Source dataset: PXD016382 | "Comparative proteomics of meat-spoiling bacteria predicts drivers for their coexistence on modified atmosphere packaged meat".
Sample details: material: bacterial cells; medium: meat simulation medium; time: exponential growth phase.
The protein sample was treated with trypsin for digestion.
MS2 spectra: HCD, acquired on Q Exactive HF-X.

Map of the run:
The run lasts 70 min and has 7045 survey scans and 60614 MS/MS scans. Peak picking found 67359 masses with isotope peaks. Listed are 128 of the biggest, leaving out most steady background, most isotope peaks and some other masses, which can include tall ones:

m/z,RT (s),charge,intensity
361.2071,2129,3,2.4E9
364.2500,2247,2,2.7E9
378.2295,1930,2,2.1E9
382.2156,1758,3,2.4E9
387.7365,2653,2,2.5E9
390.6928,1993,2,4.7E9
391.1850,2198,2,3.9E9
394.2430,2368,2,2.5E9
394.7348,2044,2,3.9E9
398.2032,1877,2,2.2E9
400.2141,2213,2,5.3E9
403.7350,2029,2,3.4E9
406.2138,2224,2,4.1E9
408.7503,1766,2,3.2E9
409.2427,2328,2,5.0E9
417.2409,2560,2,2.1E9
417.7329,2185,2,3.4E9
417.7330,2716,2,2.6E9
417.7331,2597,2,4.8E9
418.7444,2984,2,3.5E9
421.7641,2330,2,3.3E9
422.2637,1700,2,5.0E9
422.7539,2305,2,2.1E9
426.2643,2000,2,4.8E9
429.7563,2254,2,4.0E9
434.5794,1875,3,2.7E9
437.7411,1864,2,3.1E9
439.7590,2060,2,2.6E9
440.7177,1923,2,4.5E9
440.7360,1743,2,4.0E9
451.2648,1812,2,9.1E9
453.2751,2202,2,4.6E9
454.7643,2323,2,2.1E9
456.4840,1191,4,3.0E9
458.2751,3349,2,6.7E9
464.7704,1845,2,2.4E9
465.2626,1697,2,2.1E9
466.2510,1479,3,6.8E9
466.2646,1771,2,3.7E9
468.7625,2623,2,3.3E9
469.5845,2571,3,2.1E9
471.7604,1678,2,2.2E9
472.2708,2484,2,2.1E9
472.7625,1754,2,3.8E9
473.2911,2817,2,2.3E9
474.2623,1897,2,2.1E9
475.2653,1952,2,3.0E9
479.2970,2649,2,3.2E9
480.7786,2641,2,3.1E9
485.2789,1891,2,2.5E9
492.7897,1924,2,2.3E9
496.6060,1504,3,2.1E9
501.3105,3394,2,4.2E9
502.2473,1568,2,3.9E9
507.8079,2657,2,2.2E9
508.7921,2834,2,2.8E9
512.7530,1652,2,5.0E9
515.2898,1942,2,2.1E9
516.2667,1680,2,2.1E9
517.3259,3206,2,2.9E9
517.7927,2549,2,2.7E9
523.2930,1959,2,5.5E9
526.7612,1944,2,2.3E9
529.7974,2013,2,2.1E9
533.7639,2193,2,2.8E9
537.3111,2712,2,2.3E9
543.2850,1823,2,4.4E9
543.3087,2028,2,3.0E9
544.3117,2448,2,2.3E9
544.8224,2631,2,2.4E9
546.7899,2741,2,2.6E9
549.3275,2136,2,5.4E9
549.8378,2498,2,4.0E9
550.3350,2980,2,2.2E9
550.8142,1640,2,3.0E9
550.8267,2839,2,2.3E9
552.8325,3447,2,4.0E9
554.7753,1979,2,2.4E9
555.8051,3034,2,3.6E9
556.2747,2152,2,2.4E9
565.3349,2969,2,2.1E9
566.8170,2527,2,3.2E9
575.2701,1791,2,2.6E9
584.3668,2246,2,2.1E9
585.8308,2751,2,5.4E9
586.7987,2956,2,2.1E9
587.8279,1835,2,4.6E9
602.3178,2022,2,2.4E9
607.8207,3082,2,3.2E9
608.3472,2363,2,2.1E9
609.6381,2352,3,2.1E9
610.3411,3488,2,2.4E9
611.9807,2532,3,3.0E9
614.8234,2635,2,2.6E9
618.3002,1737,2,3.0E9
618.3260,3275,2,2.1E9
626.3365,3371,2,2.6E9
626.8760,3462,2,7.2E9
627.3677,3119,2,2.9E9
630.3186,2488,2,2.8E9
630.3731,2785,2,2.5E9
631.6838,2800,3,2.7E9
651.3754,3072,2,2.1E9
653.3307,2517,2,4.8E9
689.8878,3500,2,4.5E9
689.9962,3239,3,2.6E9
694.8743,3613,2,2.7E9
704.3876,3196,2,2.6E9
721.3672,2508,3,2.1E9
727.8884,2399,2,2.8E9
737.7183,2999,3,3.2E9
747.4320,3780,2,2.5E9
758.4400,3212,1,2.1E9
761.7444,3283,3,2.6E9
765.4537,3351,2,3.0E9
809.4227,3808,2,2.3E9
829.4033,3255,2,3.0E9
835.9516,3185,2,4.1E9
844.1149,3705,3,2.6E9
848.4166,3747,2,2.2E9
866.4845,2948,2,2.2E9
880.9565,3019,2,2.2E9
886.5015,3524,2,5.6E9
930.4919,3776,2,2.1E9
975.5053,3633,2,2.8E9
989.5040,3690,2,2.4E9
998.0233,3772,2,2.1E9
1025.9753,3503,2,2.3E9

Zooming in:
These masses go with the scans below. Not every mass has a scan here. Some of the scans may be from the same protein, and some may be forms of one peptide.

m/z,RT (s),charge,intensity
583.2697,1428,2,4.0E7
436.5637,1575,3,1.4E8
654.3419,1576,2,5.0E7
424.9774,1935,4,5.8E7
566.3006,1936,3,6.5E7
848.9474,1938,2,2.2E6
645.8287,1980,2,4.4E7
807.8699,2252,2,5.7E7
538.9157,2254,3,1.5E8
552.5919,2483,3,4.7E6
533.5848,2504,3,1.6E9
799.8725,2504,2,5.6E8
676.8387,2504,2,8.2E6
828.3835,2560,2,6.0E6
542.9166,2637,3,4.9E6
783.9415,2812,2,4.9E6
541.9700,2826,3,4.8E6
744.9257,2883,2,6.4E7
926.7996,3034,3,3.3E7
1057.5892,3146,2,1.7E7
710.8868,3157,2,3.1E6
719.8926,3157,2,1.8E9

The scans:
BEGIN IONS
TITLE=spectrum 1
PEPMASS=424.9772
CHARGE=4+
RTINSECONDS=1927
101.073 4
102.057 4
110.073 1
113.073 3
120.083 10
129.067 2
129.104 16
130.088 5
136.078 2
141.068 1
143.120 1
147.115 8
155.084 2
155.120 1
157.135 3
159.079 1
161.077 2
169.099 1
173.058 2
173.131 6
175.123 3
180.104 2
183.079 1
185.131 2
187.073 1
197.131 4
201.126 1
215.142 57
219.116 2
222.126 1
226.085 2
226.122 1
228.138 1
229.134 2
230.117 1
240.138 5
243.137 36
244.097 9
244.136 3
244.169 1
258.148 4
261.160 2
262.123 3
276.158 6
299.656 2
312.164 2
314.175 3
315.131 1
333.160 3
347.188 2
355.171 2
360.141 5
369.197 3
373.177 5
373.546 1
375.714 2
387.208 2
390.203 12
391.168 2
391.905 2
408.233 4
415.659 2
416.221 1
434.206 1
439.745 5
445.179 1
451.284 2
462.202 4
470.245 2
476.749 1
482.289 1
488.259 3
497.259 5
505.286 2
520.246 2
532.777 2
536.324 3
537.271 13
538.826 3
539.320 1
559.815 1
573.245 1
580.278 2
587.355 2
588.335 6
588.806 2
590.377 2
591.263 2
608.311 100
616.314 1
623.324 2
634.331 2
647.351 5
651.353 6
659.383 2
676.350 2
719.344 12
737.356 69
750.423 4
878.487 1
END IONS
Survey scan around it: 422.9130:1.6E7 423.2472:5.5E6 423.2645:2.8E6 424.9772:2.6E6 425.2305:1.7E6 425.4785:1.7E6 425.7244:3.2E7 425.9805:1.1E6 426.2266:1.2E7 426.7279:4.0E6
Top candidate: QKFTQADGAVDKFNK
ID confidence: 90%
Alternative assignments: none close
Interpreted peaks: y1 +K 147.115, y2 +N 261.160, y3 +F 408.233, y4 +K 536.324, y5 +D 651.353, y6 +V 750.423, y6^2 375.714, y8 +GA 878.487, y8^2 439.745, y9^2 +D 497.259, y10^2 +A 532.777, b4 505.286, y1-H2O 129.104, y1-NH3 130.088, y5-NH3 634.331, b2-NH3 240.138, b3-NH3 387.208, b4-NH3 488.259, b4-H2O^2 244.136, b5-NH3 616.314, a1 101.073, imm F 120.083

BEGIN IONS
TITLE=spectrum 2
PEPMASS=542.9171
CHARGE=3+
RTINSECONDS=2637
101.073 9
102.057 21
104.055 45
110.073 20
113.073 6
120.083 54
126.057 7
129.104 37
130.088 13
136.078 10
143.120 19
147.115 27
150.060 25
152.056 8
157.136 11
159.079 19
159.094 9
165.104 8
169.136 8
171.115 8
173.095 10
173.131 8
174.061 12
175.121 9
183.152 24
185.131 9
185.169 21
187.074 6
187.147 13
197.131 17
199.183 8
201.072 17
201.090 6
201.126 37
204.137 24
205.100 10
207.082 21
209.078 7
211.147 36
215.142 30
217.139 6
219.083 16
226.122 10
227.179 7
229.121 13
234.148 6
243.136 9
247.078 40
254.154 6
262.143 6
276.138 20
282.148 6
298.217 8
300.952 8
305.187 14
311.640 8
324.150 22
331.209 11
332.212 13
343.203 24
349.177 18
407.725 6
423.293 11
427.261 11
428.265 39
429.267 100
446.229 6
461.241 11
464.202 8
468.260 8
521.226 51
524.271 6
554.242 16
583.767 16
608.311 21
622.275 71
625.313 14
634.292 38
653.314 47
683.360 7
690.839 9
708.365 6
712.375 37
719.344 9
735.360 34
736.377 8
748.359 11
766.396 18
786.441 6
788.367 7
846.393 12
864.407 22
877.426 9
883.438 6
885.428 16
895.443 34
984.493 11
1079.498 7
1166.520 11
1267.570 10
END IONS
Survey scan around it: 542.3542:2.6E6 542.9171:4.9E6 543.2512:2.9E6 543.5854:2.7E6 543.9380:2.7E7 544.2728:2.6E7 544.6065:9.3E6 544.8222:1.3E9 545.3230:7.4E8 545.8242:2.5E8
Top candidate: MDITSDS[Formyl]HPFYTGK
ID confidence: 70%
Alternative assignments: MDITS[Formyl]DSHPFYTGK (5%)
Positional isomers that this scan does not fully resolve.
Interpreted peaks under the best match: y1 +K 147.115, y2 +G 204.137, y3 +T 305.187, y6 +PFY 712.375, y9 +DS[Formyl]H 1079.498, y10 +S 1166.520, y10^2 583.767, y11 +T 1267.570, y11^2 634.292, y12^2 +I 690.839, b2 +MD 247.078, y1-H2O 129.104, y1-NH3 130.088, a2 219.083, imm M 104.055, imm H 110.073, imm F 120.083, imm Y 136.078

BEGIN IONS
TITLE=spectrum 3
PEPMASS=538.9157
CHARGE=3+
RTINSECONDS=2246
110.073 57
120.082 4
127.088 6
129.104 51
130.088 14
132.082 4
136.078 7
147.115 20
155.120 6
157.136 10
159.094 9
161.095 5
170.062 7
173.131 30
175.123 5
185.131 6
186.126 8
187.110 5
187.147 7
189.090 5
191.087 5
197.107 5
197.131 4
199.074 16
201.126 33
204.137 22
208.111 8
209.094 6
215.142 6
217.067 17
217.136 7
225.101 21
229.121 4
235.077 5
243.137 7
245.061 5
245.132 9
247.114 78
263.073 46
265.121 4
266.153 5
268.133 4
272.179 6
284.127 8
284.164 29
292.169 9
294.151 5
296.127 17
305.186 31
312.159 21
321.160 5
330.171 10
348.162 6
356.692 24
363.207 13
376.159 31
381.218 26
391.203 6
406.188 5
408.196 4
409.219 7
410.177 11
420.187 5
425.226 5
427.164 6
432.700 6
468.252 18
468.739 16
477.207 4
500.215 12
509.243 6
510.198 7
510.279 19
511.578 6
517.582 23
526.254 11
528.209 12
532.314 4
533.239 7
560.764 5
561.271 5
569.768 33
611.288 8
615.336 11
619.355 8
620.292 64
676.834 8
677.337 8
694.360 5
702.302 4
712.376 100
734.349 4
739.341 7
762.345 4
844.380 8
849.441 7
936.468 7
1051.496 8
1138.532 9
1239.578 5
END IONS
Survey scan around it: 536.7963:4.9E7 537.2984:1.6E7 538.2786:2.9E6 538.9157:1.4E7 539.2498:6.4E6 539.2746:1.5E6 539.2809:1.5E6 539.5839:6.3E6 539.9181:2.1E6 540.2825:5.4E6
Top candidate: M[Oxidation]DITSDSHPFYTGK
ID confidence: 99%
Alternative assignments: none close
Interpreted peaks: y1 +K 147.115, y2 +G 204.137, y3 +T 305.186, y4 +Y 468.252, y6 +PF 712.376, y6^2 356.692, y7 +H 849.441, y7^2 425.226, y8 +S 936.468, y8^2 468.739, y9 +D 1051.496, y9^2 526.254, y10 +S 1138.532, y10^2 569.768, y11 +T 1239.578, y11^2 620.292, y12^2 +I 676.834, y13^2 +D 734.349, b2 +M[Oxidation]D 263.073, b3 +I 376.159, b4 +T 477.207, y1-H2O 129.104, y1-NH3 130.088, y2-H2O 186.126, y2-NH3 187.110, y6-H2O 694.360, y10-H2O^2 560.764, y11-H2O^2 611.288, b2-CH4SO 199.074, b2-H2O 245.061, b3-CH4SO 312.159, b7-CH4SO 702.302, a2 235.077, a3 348.162, p-CH4SO^3 517.582, p-NH3^3 533.239, int(TS-CO) 161.095, int(IT-CO) 187.147, int(TS) 189.090, int(SH-CO) 197.107, int(IT-H2O) 197.131, int(DI-CO) 201.126, int(IT) 215.142, int(PF-CO) 217.136, int(SH) 225.101, int(DI) 229.121, int(PF) 245.132, int(YT) 265.121, int(DIT) 330.171, int(PFY) 408.196, int(SDSH) 427.164, int(PFYT) 509.243, imm H 110.073, imm F 120.082, imm Y 136.078, y10-H2O^2 13C 561.271, y12^2 13C 677.337

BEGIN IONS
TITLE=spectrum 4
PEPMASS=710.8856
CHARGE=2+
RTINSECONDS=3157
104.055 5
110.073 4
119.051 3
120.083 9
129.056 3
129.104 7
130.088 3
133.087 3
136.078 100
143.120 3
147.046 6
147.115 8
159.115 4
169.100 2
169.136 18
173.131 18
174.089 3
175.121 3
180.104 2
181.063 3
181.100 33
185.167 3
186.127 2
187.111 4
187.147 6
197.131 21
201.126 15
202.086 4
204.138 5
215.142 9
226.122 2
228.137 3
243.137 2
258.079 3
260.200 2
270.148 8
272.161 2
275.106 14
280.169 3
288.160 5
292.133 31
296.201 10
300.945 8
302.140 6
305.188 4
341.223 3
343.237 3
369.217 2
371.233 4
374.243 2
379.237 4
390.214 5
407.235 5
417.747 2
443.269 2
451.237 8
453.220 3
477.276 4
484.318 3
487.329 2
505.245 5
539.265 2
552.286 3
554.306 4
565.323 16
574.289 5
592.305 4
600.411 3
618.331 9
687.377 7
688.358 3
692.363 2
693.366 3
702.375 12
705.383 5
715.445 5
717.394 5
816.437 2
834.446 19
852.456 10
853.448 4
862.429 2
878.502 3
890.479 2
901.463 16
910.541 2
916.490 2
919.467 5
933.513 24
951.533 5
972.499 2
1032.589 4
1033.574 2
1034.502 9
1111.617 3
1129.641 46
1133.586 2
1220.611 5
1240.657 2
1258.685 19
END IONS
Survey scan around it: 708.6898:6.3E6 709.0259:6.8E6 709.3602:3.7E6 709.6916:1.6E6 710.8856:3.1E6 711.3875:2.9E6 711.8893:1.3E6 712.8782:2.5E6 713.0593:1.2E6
Top candidate: unknown

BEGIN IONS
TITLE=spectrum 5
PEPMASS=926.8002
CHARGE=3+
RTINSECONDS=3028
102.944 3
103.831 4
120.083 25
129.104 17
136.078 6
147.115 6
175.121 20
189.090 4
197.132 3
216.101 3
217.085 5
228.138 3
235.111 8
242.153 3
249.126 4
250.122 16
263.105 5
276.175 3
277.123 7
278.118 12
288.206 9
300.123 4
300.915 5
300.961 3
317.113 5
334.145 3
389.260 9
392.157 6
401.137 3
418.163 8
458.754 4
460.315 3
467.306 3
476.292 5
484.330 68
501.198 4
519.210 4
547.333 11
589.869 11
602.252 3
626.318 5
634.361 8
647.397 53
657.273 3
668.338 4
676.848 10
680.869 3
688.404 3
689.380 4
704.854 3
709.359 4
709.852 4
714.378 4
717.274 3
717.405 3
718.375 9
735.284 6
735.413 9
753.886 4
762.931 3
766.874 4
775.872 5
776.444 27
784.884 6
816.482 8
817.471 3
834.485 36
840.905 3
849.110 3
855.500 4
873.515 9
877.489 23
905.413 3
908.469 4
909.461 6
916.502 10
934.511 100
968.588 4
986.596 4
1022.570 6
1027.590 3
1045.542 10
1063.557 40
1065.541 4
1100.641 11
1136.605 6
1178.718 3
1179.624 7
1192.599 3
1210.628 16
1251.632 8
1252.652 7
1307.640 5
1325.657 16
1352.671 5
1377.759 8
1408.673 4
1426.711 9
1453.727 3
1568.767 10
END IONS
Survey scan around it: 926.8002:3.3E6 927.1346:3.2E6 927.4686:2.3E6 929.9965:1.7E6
Top candidate: KFLSASTVTSNDTTDFEGTEYPVIR
ID confidence: 99%
Alternative assignments: none close
Interpreted peaks: y1 +R 175.121, y2 +I 288.206, y4 +PV 484.330, y5 +Y 647.397, y6 +E 776.444, y7 +T 877.489, y8 +G 934.511, y9 +E 1063.557, y10 +F 1210.628, y11 +D 1325.657, y12 +T 1426.711, b2 +KF 276.175, b3 +L 389.260, b4 +S 476.292, b5 +A 547.333, b6 +S 634.361, b7 +T 735.413, b8 +V 834.485, b10 +TS 1022.570, b11 +N 1136.605, b12 +D 1251.632, b12^2 626.318, b13 +T 1352.671, b13^2 676.848, b14 +T 1453.727, b15 +D 1568.767, b15^2 784.884, y4-NH3 467.306, y8-H2O 916.502, y8-H2O^2 458.754, y9-H2O 1045.542, y11-H2O 1307.640, y12-H2O^2 704.854, b7-H2O 717.405, b8-H2O 816.482, b13-NH3^2 668.338, b15-H2O^2 775.872, int(ST) 189.090, int(PV) 197.132, int(DT) 217.085, int(DF-CO) 235.111, int(FE-CO) 249.126, int(DF) 263.105, int(FE) 277.123, int(SND) 317.113, int(FEG) 334.145, int(TSND) 418.163, imm F 120.083, imm Y 136.078

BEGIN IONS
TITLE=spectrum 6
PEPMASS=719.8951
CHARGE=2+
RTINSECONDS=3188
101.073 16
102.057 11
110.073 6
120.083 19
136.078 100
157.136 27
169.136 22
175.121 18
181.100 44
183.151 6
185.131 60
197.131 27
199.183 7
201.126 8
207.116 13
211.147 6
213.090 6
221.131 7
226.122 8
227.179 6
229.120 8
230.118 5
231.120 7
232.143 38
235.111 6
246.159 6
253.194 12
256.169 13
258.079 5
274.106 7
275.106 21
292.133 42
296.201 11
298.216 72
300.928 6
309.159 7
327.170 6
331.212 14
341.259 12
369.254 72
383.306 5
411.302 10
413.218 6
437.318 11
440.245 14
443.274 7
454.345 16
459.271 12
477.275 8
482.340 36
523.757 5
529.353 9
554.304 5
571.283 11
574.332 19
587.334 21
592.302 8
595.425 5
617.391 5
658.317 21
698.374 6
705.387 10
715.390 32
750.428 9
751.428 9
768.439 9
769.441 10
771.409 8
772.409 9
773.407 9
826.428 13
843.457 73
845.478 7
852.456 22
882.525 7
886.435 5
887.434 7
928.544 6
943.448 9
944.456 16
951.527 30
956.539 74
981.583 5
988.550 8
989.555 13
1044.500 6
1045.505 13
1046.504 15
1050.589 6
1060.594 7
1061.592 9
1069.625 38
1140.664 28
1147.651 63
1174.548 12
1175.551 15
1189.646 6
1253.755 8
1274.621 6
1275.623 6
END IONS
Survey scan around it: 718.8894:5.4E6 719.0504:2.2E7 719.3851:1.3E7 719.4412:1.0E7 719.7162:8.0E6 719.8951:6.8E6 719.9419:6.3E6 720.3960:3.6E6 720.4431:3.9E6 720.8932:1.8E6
Top candidate: YQPVVFLDATTGK
ID confidence: 99%
Alternative assignments: none close
Interpreted peaks: y5 477.275, y6 +D 592.302, y7 +L 705.387, y8 +F 852.456, y9 +V 951.527, y10 +V 1050.589, y11 +P 1147.651, y11^2 574.332, b2 +YQ 292.133, b2-NH3 275.106, int(PVV) 296.201, int(PVVF) 443.274, imm Q 101.073, imm F 120.083, imm Y 136.078
Apparently also in the isolation window: ALLALIQQQQVGR, charge 2, m/z 719.44; its peaks: y1 175.121, b2 185.131, y2 232.143, b3 298.216, y3 331.212, b4 369.254, y4 459.271, b5 482.340, y5 587.334, b6 595.425, y6 715.390, y7 843.457, y8 956.539, y9 1069.625, y10 1140.664, y11 1253.755

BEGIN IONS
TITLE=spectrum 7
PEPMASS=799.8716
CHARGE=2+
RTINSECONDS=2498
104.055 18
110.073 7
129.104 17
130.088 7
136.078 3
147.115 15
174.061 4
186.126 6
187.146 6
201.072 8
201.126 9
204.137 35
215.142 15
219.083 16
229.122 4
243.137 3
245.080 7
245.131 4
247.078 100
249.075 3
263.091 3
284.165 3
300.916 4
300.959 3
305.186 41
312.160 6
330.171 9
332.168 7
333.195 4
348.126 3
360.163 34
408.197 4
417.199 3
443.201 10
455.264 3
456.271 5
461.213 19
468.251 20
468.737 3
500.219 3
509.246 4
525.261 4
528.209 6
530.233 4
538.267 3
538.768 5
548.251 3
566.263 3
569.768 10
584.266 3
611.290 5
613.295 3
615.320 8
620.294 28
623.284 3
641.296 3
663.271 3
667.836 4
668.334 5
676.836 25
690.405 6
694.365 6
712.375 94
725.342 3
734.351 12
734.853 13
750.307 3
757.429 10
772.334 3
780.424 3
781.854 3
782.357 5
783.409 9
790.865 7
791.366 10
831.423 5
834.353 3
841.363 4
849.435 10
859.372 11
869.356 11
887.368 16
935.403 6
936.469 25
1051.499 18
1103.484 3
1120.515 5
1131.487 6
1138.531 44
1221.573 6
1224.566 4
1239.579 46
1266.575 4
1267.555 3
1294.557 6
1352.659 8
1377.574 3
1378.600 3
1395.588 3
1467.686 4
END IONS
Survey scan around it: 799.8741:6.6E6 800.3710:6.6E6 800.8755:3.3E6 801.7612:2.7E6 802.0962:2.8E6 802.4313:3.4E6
Compared with scan 3, this peptide measures about 16.00 Da lighter. The peaks in common include scan 3's y8^2, y9, y10, y10^2, y11, y11^2, y12^2 and y13^2. Shifted by that mass: that scan's b2 to 247.078, b3 to 360.163, b4 to 461.213.
Top candidate: MDITSDSHPFYTGK
ID confidence: 99%
Alternative assignments: none close
Interpreted peaks: y1 +K 147.115, y2 +G 204.137, y3 +T 305.186, y4 +Y 468.251, y5 +F 615.320, y6 +P 712.375, y7 +H 849.435, y8 +S 936.469, y8^2 468.737, y9 +D 1051.499, y10 +S 1138.531, y10^2 569.768, y11 +T 1239.579, y11^2 620.294, y12 +I 1352.659, y12^2 676.836, y13 +D 1467.686, y13^2 734.351, b2 +MD 247.078, b3 +I 360.163, b4 +T 461.213, b5 +S 548.251, b6 +D 663.271, b7 +S 750.307, b8 +H 887.368, b10 +PF 1131.487, b11 +Y 1294.557, y1-H2O 129.104, y1-NH3 130.088, y2-H2O 186.126, y6-H2O 694.365, y7-H2O 831.423, y10-H2O 1120.515, y11-H2O 1221.573, y11-H2O^2 611.290, y12-H2O^2 667.836, y13-H2O^2 725.342, b4-H2O 443.201, b5-H2O 530.233, b8-H2O 869.356, a2 219.083, a3 332.168, a8 859.372, p-H2O^2 790.865, p-NH3^2 791.366, int(IT-CO) 187.146, int(DI-CO) 201.126, int(IT) 215.142, int(DI) 229.122, int(PF) 245.131, int(DIT-H2O) 312.160, int(DIT) 330.171, int(PFY) 408.197, int(PFYT) 509.246, imm M 104.055, imm H 110.073, imm Y 136.078, y12-H2O^2 13C 668.334, y13^2 13C 734.853

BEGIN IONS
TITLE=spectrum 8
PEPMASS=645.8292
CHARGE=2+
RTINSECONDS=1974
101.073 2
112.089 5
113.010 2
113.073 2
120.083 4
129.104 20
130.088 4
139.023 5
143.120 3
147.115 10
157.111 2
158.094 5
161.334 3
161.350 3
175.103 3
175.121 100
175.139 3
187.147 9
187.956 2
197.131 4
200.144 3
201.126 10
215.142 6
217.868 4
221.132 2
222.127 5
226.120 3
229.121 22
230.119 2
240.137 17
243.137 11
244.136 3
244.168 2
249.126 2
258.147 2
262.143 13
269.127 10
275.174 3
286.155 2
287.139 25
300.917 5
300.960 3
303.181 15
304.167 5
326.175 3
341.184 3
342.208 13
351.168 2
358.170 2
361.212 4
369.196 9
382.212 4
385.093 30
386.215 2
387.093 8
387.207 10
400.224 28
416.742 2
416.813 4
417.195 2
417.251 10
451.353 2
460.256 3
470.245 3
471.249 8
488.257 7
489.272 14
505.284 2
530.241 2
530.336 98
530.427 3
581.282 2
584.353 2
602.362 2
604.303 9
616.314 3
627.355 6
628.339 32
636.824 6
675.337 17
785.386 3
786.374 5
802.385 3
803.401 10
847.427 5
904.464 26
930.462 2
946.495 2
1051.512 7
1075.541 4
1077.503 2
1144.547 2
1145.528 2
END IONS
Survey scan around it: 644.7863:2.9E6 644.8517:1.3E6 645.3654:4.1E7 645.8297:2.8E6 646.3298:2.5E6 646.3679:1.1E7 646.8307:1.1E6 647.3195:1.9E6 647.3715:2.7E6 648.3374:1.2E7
Top candidate: [Gln->pyro-Glu]-QKFTQADGAVDK
ID confidence: 99%
Alternative assignments: none close
Interpreted peaks: y1 +K 147.115, y2 +D 262.143, y3 +V 361.212, y5 +GA 489.272, y6 +D 604.303, y7 +A 675.337, y8 +Q 803.401, y10 +FT 1051.512, b2 +[Gln->pyro-Glu]-QK 240.137, b3 +F 387.207, b4 +T 488.257, b5 +Q 616.314, b7 +AD 802.385, b11 1144.547, y1-H2O 129.104, y1-NH3 130.088, y2-H2O 244.136, y8-H2O 785.386, y8-NH3 786.374, b2-H2O 222.127, b3-H2O 369.196, b4-H2O 470.245, p-H2O^2 636.824, int(KFTQ) 505.284, imm Q 101.073, imm F 120.083

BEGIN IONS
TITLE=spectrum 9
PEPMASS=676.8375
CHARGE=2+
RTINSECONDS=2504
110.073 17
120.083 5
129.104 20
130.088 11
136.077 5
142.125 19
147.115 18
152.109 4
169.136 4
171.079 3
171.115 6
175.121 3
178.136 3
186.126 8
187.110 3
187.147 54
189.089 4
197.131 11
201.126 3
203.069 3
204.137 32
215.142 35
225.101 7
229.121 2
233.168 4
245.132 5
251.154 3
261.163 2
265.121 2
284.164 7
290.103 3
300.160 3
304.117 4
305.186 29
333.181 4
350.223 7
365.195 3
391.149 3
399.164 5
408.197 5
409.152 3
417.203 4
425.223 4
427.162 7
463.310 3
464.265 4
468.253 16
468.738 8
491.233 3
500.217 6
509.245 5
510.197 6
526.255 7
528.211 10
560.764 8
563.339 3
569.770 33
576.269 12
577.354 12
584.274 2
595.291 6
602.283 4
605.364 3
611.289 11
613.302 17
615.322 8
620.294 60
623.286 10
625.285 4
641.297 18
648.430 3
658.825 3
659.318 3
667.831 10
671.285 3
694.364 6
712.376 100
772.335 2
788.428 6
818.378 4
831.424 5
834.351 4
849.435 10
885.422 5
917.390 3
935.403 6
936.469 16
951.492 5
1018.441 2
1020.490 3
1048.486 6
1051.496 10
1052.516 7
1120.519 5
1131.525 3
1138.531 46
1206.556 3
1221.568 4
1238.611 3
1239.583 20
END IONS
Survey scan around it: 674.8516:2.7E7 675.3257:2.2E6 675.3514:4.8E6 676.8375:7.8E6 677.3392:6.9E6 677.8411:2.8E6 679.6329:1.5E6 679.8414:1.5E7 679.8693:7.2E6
Compared with scan 7, this peptide measures about 246.07 Da lighter. The two peak together, so the shorter may have broken off the longer in the ion source. Shared peaks include scan 7's y7, y8, y8^2, y9, y10, y10^2, y11 and y11^2. Moved by the same mass: scan 7's b4 to 215.142 (b2 here), b6 to 417.203 (b4 here), b8 to 641.297 (b6 here), b10 to 885.422 (b8 here), b11 to 1048.486 (b9 here).
Top candidate: ITSDSHPFYTGK
ID confidence: 99%
Alternative assignments: none close
Interpreted peaks: y1 +K 147.115, y2 +G 204.137, y3 +T 305.186, y4 +Y 468.253, y5 +F 615.322, y6 +P 712.376, y7 +H 849.435, y7^2 425.223, y8 +S 936.469, y8^2 468.738, y9 +D 1051.496, y9^2 526.255, y10 +S 1138.531, y10^2 569.770, y11 +T 1239.583, y11^2 620.294, b2 +IT 215.142, b4 +SD 417.203, b6 +SH 641.297, b8 +PF 885.422, b9 +Y 1048.486, b11 +TG 1206.556, y1-H2O 129.104, y1-NH3 130.088, y2-H2O 186.126, y2-NH3 187.110, y6-H2O 694.364, y7-H2O 831.424, y10-H2O 1120.519, y10-H2O^2 560.764, y11-H2O 1221.568, y11-H2O^2 611.289, b2-H2O 197.131, b3-H2O 284.164, b6-H2O 623.286, b10-H2O 1131.525, a2 187.147, a6 613.302, a9 1020.490, p-H2O^2 667.831, int(TS-H2O) 171.079, int(TS) 189.089, int(SD) 203.069, int(SH) 225.101, int(PF) 245.132, int(YT) 265.121, int(SDS) 290.103, int(TSD) 304.117, int(TSDS) 391.149, int(PFY) 408.197, int(SDSH) 427.162, int(PFYT) 509.245, imm H 110.073, imm F 120.083, imm Y 136.077

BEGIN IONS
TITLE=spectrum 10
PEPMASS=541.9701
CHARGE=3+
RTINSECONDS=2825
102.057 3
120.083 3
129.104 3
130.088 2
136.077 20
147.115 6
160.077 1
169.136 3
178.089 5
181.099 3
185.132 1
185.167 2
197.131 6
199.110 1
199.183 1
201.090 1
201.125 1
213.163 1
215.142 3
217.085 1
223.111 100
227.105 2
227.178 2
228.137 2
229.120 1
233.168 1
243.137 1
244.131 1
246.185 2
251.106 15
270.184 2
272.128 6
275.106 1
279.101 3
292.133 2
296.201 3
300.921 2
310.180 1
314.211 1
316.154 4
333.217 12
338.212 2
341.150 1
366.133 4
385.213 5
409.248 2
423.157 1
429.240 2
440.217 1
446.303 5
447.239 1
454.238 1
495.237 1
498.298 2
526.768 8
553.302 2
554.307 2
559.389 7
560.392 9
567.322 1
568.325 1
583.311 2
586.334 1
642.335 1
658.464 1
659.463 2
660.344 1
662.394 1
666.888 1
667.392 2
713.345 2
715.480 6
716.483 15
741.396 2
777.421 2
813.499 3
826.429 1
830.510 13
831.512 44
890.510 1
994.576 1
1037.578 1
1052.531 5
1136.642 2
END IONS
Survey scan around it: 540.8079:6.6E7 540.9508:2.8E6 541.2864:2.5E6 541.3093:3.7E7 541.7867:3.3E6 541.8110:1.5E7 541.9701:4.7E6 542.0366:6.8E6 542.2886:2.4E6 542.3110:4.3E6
Top candidate: YQPVVFLDATTGK[Carbamidomethyl]K
ID confidence: 35%
Alternative assignments: none close
Interpreted peaks: y1 +K 147.115, y6 662.394, y7 +D 777.421, y8 +L 890.510, y9 +F 1037.578, y10 +V 1136.642, y12^2 +PV 666.888, b2 +YQ 292.133, y1-H2O 129.104, y1-NH3 130.088, b2-NH3 275.106, imm F 120.083, imm Y 136.077, y12^2 13C 667.392

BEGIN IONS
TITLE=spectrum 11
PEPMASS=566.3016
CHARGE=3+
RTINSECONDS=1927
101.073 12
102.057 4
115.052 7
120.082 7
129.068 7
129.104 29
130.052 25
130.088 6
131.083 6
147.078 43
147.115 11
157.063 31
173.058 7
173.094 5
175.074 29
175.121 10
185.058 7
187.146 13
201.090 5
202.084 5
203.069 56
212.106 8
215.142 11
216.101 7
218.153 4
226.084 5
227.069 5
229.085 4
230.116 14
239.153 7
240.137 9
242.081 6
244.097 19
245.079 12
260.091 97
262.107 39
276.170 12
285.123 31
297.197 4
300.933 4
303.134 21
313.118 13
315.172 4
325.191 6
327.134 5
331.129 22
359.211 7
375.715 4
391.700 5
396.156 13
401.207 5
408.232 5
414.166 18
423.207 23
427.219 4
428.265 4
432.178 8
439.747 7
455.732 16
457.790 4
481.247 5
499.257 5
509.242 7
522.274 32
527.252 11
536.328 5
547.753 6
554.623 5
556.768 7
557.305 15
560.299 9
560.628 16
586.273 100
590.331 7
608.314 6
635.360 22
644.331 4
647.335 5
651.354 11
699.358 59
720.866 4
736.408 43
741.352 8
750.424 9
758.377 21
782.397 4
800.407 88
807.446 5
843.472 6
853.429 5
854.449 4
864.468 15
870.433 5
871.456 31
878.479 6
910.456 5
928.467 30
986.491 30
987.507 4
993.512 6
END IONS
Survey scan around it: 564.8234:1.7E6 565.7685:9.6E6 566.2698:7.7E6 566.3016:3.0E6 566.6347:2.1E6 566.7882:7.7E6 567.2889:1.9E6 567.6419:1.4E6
The same neutral mass as scan 1, in a different charge state and at about the same time. Shared peaks include scan 1's y1, y3, y4, y5, y6, y6^2, y8 and y8^2.
Top candidate: QKFTQADGAVDKFNK
ID confidence: 90%
Alternative assignments: none close
Interpreted peaks: y1 +K 147.115, y2^2 +N 131.083, y3 +F 408.232, y4 +K 536.328, y5 +D 651.354, y6 +V 750.424, y6^2 375.715, y8 +GA 878.479, y8^2 439.747, y9 +D 993.512, y12^2 +TQA 647.335, y13^2 +F 720.866, y1-H2O 129.104, y1-NH3 130.088, b2-H2O 239.153, b2-NH3 240.137, b7-H2O^2 401.207, a1 101.073, p-H2O^3 560.299, p-NH3^3 560.628, imm F 120.082
Apparently also in the isolation window: SDGATLYM[Oxidation]TR, charge 2, m/z 565.77; its peaks: y1 175.121, b2 203.069, b3 260.091, y2 276.170, b4 331.129, y3 423.207, b5 432.178, y4 586.273, y5 699.358, y6 800.407, y8 928.467

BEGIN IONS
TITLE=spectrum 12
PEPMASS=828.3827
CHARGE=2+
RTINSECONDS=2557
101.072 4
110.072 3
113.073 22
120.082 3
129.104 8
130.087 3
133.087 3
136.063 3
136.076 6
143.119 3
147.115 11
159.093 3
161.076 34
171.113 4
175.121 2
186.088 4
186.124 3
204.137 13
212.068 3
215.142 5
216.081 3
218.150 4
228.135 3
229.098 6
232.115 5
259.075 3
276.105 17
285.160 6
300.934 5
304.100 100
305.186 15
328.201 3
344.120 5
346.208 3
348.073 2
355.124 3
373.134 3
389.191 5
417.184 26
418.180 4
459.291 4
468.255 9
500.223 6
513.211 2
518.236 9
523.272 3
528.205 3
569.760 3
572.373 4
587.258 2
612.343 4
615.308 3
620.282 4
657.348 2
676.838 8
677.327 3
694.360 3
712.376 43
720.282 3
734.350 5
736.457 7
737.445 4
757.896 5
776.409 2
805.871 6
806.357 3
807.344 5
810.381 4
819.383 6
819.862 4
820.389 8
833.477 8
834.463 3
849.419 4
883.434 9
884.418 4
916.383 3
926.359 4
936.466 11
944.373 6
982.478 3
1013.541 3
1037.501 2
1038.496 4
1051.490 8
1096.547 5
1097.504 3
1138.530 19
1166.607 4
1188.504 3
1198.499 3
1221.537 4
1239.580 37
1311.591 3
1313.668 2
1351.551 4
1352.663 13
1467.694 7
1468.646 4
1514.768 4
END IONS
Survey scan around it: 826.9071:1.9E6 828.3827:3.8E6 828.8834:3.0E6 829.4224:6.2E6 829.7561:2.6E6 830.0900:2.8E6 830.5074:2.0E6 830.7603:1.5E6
Compared with scan 7, this peptide measures about 57.02 Da heavier. Shared peaks include scan 7's y10, y10^2, y11, y11^2, y12, y12^2, y13 and y13^2. Moved by the same mass: that scan's b2 to 304.100, b3 to 417.184, b4 to 518.236, b6 to 720.282, b8 to 944.373.
Top candidate: [Carbamidomethyl]-MDITSDSHPFYTGK
ID confidence: 80%
Alternative assignments: M[Carbamidomethyl]DITSDSHPFYTGK (5%)
Positional isomers that this scan does not fully resolve.
Interpreted peaks under the best match: y1 +K 147.115, y2 +G 204.137, y3 +T 305.186, y4 +Y 468.255, y5 +F 615.308, y6 +P 712.376, y7 +H 849.419, y8 +S 936.466, y9 +D 1051.490, y10 +S 1138.530, y10^2 569.760, y11 +T 1239.580, y11^2 620.282, y12 +I 1352.663, y12^2 676.838, y13 +D 1467.694, y13^2 734.350, b2 +[Carbamidomethyl]-MD 304.100, b3 +I 417.184, b4 +T 518.236, b6 +SD 720.282, b8 +SH 944.373, b10 +PF 1188.504, b11 +Y 1351.551, y1-H2O 129.104, y1-NH3 130.087, y2-H2O 186.124, y6-H2O 694.360, b4-H2O 500.223, b5-H2O 587.258, b8-H2O 926.359, a1 161.076, a2 276.105, a3 389.191, p-H2O^2 819.383, p-NH3^2 819.862, int(IT) 215.142, imm H 110.072, imm F 120.082, imm Y 136.076

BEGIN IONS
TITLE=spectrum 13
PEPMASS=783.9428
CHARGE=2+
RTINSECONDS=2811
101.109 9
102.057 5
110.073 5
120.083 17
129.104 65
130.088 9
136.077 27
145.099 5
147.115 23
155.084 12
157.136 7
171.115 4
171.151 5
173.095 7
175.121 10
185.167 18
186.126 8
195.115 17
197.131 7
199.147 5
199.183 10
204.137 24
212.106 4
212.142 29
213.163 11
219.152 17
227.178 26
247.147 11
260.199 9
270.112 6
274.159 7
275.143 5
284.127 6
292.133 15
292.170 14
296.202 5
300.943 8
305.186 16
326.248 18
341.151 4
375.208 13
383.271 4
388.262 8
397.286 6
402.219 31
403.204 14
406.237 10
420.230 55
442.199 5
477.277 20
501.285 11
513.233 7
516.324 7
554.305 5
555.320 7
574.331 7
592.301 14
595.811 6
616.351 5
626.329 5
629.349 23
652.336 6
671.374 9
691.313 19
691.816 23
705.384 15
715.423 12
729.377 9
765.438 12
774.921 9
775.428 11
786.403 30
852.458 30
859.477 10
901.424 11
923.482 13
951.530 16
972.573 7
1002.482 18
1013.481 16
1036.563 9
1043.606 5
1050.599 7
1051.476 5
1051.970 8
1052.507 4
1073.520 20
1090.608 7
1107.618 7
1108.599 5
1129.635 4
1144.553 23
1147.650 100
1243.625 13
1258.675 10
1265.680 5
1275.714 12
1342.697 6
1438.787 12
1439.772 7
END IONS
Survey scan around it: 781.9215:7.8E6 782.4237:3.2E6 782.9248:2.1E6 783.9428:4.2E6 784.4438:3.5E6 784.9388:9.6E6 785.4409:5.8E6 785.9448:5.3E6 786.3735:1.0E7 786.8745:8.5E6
Relative to scan 6, this peptide measures about 128.10 Da heavier. Shared peaks include that scan's y5, y6, y7, y8, y9, y10, y11 and y11^2. Moved by the same mass: that scan's b2 to 420.230 (b3 here).
Top candidate: KYQPVVFLDATTGK
ID confidence: 99%
Alternative assignments: none close
Interpreted peaks: y1 +K 147.115, y2 +G 204.137, y3 +T 305.186, y4 +T 406.237, y5 +A 477.277, y6 +D 592.301, y7 +L 705.384, y8 +F 852.458, y9 +V 951.530, y10 +V 1050.599, y11 +P 1147.650, y11^2 574.331, y12 +Q 1275.714, y13 +Y 1438.787, b2 +KY 292.170, b3 +Q 420.230, b5 +PV 616.351, b6 +V 715.423, b9 +FLD 1090.608, y1-H2O 129.104, y1-NH3 130.088, y2-H2O 186.126, y11-H2O 1129.635, y12-NH3 1258.675, y12-H2O^2 629.349, b2-H2O 274.159, b2-NH3 275.143, b3-H2O 402.219, b3-NH3 403.204, a1 101.109, p-NH3^2 775.428, int(AT-CO) 145.099, int(AT-H2O) 155.084, int(VV-CO) 171.151, int(AT) 173.095, int(PV) 197.131, int(VV) 199.147, int(VF-CO) 219.152, int(VF) 247.147, int(YQ) 292.133, int(PVV) 296.202, imm F 120.083, imm Y 136.077

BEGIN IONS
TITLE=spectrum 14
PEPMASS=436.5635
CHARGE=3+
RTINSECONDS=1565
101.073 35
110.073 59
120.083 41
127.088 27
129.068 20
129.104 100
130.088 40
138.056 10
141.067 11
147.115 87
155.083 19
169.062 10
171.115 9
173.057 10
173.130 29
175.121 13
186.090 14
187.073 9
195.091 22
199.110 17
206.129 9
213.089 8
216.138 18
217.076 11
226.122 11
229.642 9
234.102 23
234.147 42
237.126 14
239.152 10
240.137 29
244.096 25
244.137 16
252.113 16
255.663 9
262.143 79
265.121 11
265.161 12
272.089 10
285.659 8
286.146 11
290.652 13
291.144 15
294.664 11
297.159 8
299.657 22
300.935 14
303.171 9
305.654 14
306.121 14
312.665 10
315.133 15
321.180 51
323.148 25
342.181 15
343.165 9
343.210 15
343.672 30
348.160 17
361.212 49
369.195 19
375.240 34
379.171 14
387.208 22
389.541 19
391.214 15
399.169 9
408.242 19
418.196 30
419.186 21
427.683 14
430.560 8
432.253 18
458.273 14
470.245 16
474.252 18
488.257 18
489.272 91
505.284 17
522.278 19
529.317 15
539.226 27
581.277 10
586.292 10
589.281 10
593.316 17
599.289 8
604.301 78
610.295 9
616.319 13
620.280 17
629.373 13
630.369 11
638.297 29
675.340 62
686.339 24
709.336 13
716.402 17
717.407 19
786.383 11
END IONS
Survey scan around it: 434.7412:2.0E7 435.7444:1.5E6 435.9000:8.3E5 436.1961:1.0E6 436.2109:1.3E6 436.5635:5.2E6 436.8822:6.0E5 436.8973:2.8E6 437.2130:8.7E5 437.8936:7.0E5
Against scan 8, this peptide measures about 17.02 Da heavier. Recurring here: scan 8's y1, y2, y3, y5, y6 and y7. Moved by the same mass: scan 8's b4 to 505.284.
Top candidate: QKFTQADGAVDK
ID confidence: 99%
Alternative assignments: none close
Interpreted peaks: y1 +K 147.115, y2 +D 262.143, y3 +V 361.212, y4 +A 432.253, y5 +G 489.272, y6 +D 604.301, y7 +A 675.340, b4 505.284, y1-H2O 129.104, y1-NH3 130.088, y6-H2O 586.292, b2-H2O 239.152, b2-NH3 240.137, b3-NH3 387.208, b4-NH3 488.257, b4-H2O^2 244.137, b5-NH3 616.319, a1 101.073, p-H2O^3 430.560, int(ADG) 244.096, int(AVD) 286.146, int(QAD) 315.133, int(DGAV) 343.165, imm F 120.083
Apparently also in the isolation window: ANPDMPAR, charge 2, m/z 436.21; its peaks: y1 175.121, b2 186.090, y3 343.210, y4 474.252, y5 589.281, y6 686.339

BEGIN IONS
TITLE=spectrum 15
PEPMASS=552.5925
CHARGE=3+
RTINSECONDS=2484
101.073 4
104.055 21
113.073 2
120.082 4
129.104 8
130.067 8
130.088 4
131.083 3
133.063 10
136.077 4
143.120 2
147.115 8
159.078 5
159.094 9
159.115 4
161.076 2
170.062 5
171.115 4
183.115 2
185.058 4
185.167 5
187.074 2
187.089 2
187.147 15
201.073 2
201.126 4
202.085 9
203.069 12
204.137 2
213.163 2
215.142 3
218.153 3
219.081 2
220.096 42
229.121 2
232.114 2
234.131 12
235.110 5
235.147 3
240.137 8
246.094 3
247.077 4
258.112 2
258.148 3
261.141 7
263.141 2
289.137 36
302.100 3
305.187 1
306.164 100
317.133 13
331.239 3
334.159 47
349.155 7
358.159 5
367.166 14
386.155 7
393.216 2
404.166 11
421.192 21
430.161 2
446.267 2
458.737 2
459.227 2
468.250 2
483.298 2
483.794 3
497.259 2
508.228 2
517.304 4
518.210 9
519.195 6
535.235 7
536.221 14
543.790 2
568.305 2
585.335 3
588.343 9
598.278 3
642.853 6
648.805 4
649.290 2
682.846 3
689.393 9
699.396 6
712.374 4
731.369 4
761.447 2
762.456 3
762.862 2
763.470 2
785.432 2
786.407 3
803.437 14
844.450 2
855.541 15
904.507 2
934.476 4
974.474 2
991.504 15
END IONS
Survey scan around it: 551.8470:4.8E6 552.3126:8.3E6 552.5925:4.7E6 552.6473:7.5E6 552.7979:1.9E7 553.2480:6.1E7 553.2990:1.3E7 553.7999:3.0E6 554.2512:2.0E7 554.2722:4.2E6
Top candidate: MDITSDSH[Carbamidomethyl]PFYTGK
ID confidence: 35%
Alternative assignments: none close
Interpreted peaks: y1 +K 147.115, y2 +G 204.137, y3 +T 305.187, y4 +Y 468.250, y6 +PF 712.374, y10^2 598.278, y11^2 +T 648.805, y13^2 +DI 762.862, b2 +MD 247.077, y1-H2O 129.104, y1-NH3 130.088, a2 219.081, imm M 104.055, imm F 120.082, imm Y 136.077

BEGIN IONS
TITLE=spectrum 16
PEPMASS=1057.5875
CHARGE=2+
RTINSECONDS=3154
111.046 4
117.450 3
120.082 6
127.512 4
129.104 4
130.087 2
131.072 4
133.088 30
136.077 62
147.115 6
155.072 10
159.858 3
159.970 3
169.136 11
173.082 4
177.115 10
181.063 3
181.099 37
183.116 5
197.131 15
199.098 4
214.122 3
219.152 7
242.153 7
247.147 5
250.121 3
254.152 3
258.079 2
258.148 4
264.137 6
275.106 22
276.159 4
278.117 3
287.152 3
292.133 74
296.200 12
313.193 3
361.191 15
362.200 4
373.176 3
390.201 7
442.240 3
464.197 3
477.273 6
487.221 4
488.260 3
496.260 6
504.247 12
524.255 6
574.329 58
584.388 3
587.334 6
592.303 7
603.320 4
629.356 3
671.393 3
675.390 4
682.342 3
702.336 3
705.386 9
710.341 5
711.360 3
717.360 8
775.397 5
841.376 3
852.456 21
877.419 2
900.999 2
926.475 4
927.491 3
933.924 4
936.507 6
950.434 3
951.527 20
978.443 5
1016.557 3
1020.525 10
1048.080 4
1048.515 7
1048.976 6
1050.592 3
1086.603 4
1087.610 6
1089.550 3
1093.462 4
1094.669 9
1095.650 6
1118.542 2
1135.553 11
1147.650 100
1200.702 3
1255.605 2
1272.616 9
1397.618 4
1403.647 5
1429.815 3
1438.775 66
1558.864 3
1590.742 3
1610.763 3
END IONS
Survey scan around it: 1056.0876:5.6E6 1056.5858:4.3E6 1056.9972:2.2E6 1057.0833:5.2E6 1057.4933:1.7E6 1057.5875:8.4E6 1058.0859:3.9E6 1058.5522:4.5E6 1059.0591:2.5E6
Compared with scan 13, this peptide measures about 547.29 Da heavier. Shared peaks include scan 13's y6, y7, y8, y9, y10, y11, y11^2 and y13.
Top candidate: AEIHPKYQPVVFLDATTGK
ID confidence: 98%
Alternative assignments: none close
Interpreted peaks: y1 +K 147.115, y5 477.273, y6 +D 592.303, y7 +L 705.386, y8 +F 852.456, y9 +V 951.527, y10 +V 1050.592, y11 +P 1147.650, y11^2 574.329, y13 +YQ 1438.775, y16^2 +HPK 900.999, y1-H2O 129.104, y1-NH3 130.087, y12-H2O^2 629.356, int(PV-CO) 169.136, int(PV) 197.131, int(VF-CO) 219.152, int(VF) 247.147, int(YQ-CO) 264.137, int(YQ) 292.133, int(PVV) 296.200, imm F 120.082, imm Y 136.077

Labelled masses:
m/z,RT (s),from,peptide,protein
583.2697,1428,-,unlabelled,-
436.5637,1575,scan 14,QKFTQADGAVDK,rpmE2
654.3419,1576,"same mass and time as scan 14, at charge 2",QKFTQADGAVDK,rpmE2
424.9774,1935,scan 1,QKFTQADGAVDKFNK,rpmE2
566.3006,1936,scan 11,QKFTQADGAVDKFNK,rpmE2
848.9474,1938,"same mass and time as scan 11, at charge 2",QKFTQADGAVDKFNK,rpmE2
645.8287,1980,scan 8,[Gln->pyro-Glu]-QKFTQADGAVDK,rpmE2
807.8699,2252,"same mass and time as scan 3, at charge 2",M[Oxidation]DITSDSHPFYTGK,rpmE2
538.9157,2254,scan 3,M[Oxidation]DITSDSHPFYTGK,rpmE2
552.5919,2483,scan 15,MDITSDSH[Carbamidomethyl]PFYTGK (only a guess),"rpmE2, if the peptide is right"
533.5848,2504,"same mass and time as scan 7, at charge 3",MDITSDSHPFYTGK,rpmE2
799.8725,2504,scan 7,MDITSDSHPFYTGK,rpmE2
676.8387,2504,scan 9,ITSDSHPFYTGK,rpmE2
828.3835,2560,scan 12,[Carbamidomethyl]-MDITSDSHPFYTGK (site uncertain),rpmE2
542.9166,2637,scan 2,MDITSDS[Formyl]HPFYTGK (uncertain),"rpmE2, if the peptide is right"
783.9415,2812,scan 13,KYQPVVFLDATTGK,rpmE2
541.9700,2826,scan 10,YQPVVFLDATTGK[Carbamidomethyl]K (only a guess),"rpmE2, if the peptide is right"
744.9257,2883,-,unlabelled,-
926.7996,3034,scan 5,KFLSASTVTSNDTTDFEGTEYPVIR,rpmE2
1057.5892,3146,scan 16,AEIHPKYQPVVFLDATTGK,rpmE2
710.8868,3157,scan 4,unlabelled,-
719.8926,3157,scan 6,YQPVVFLDATTGK,rpmE2

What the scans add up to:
- Scans 1, 3, 5, 6, 7, 8, 9, 11, 12, 13, 14 and 16: 8 peptides of Large ribosomal subunit protein bL31B (rpmE2, A0A9Q3XT55). These scans cover residues 3-75 of its 88 residues. Scans 2, 10 and 15 may belong here too.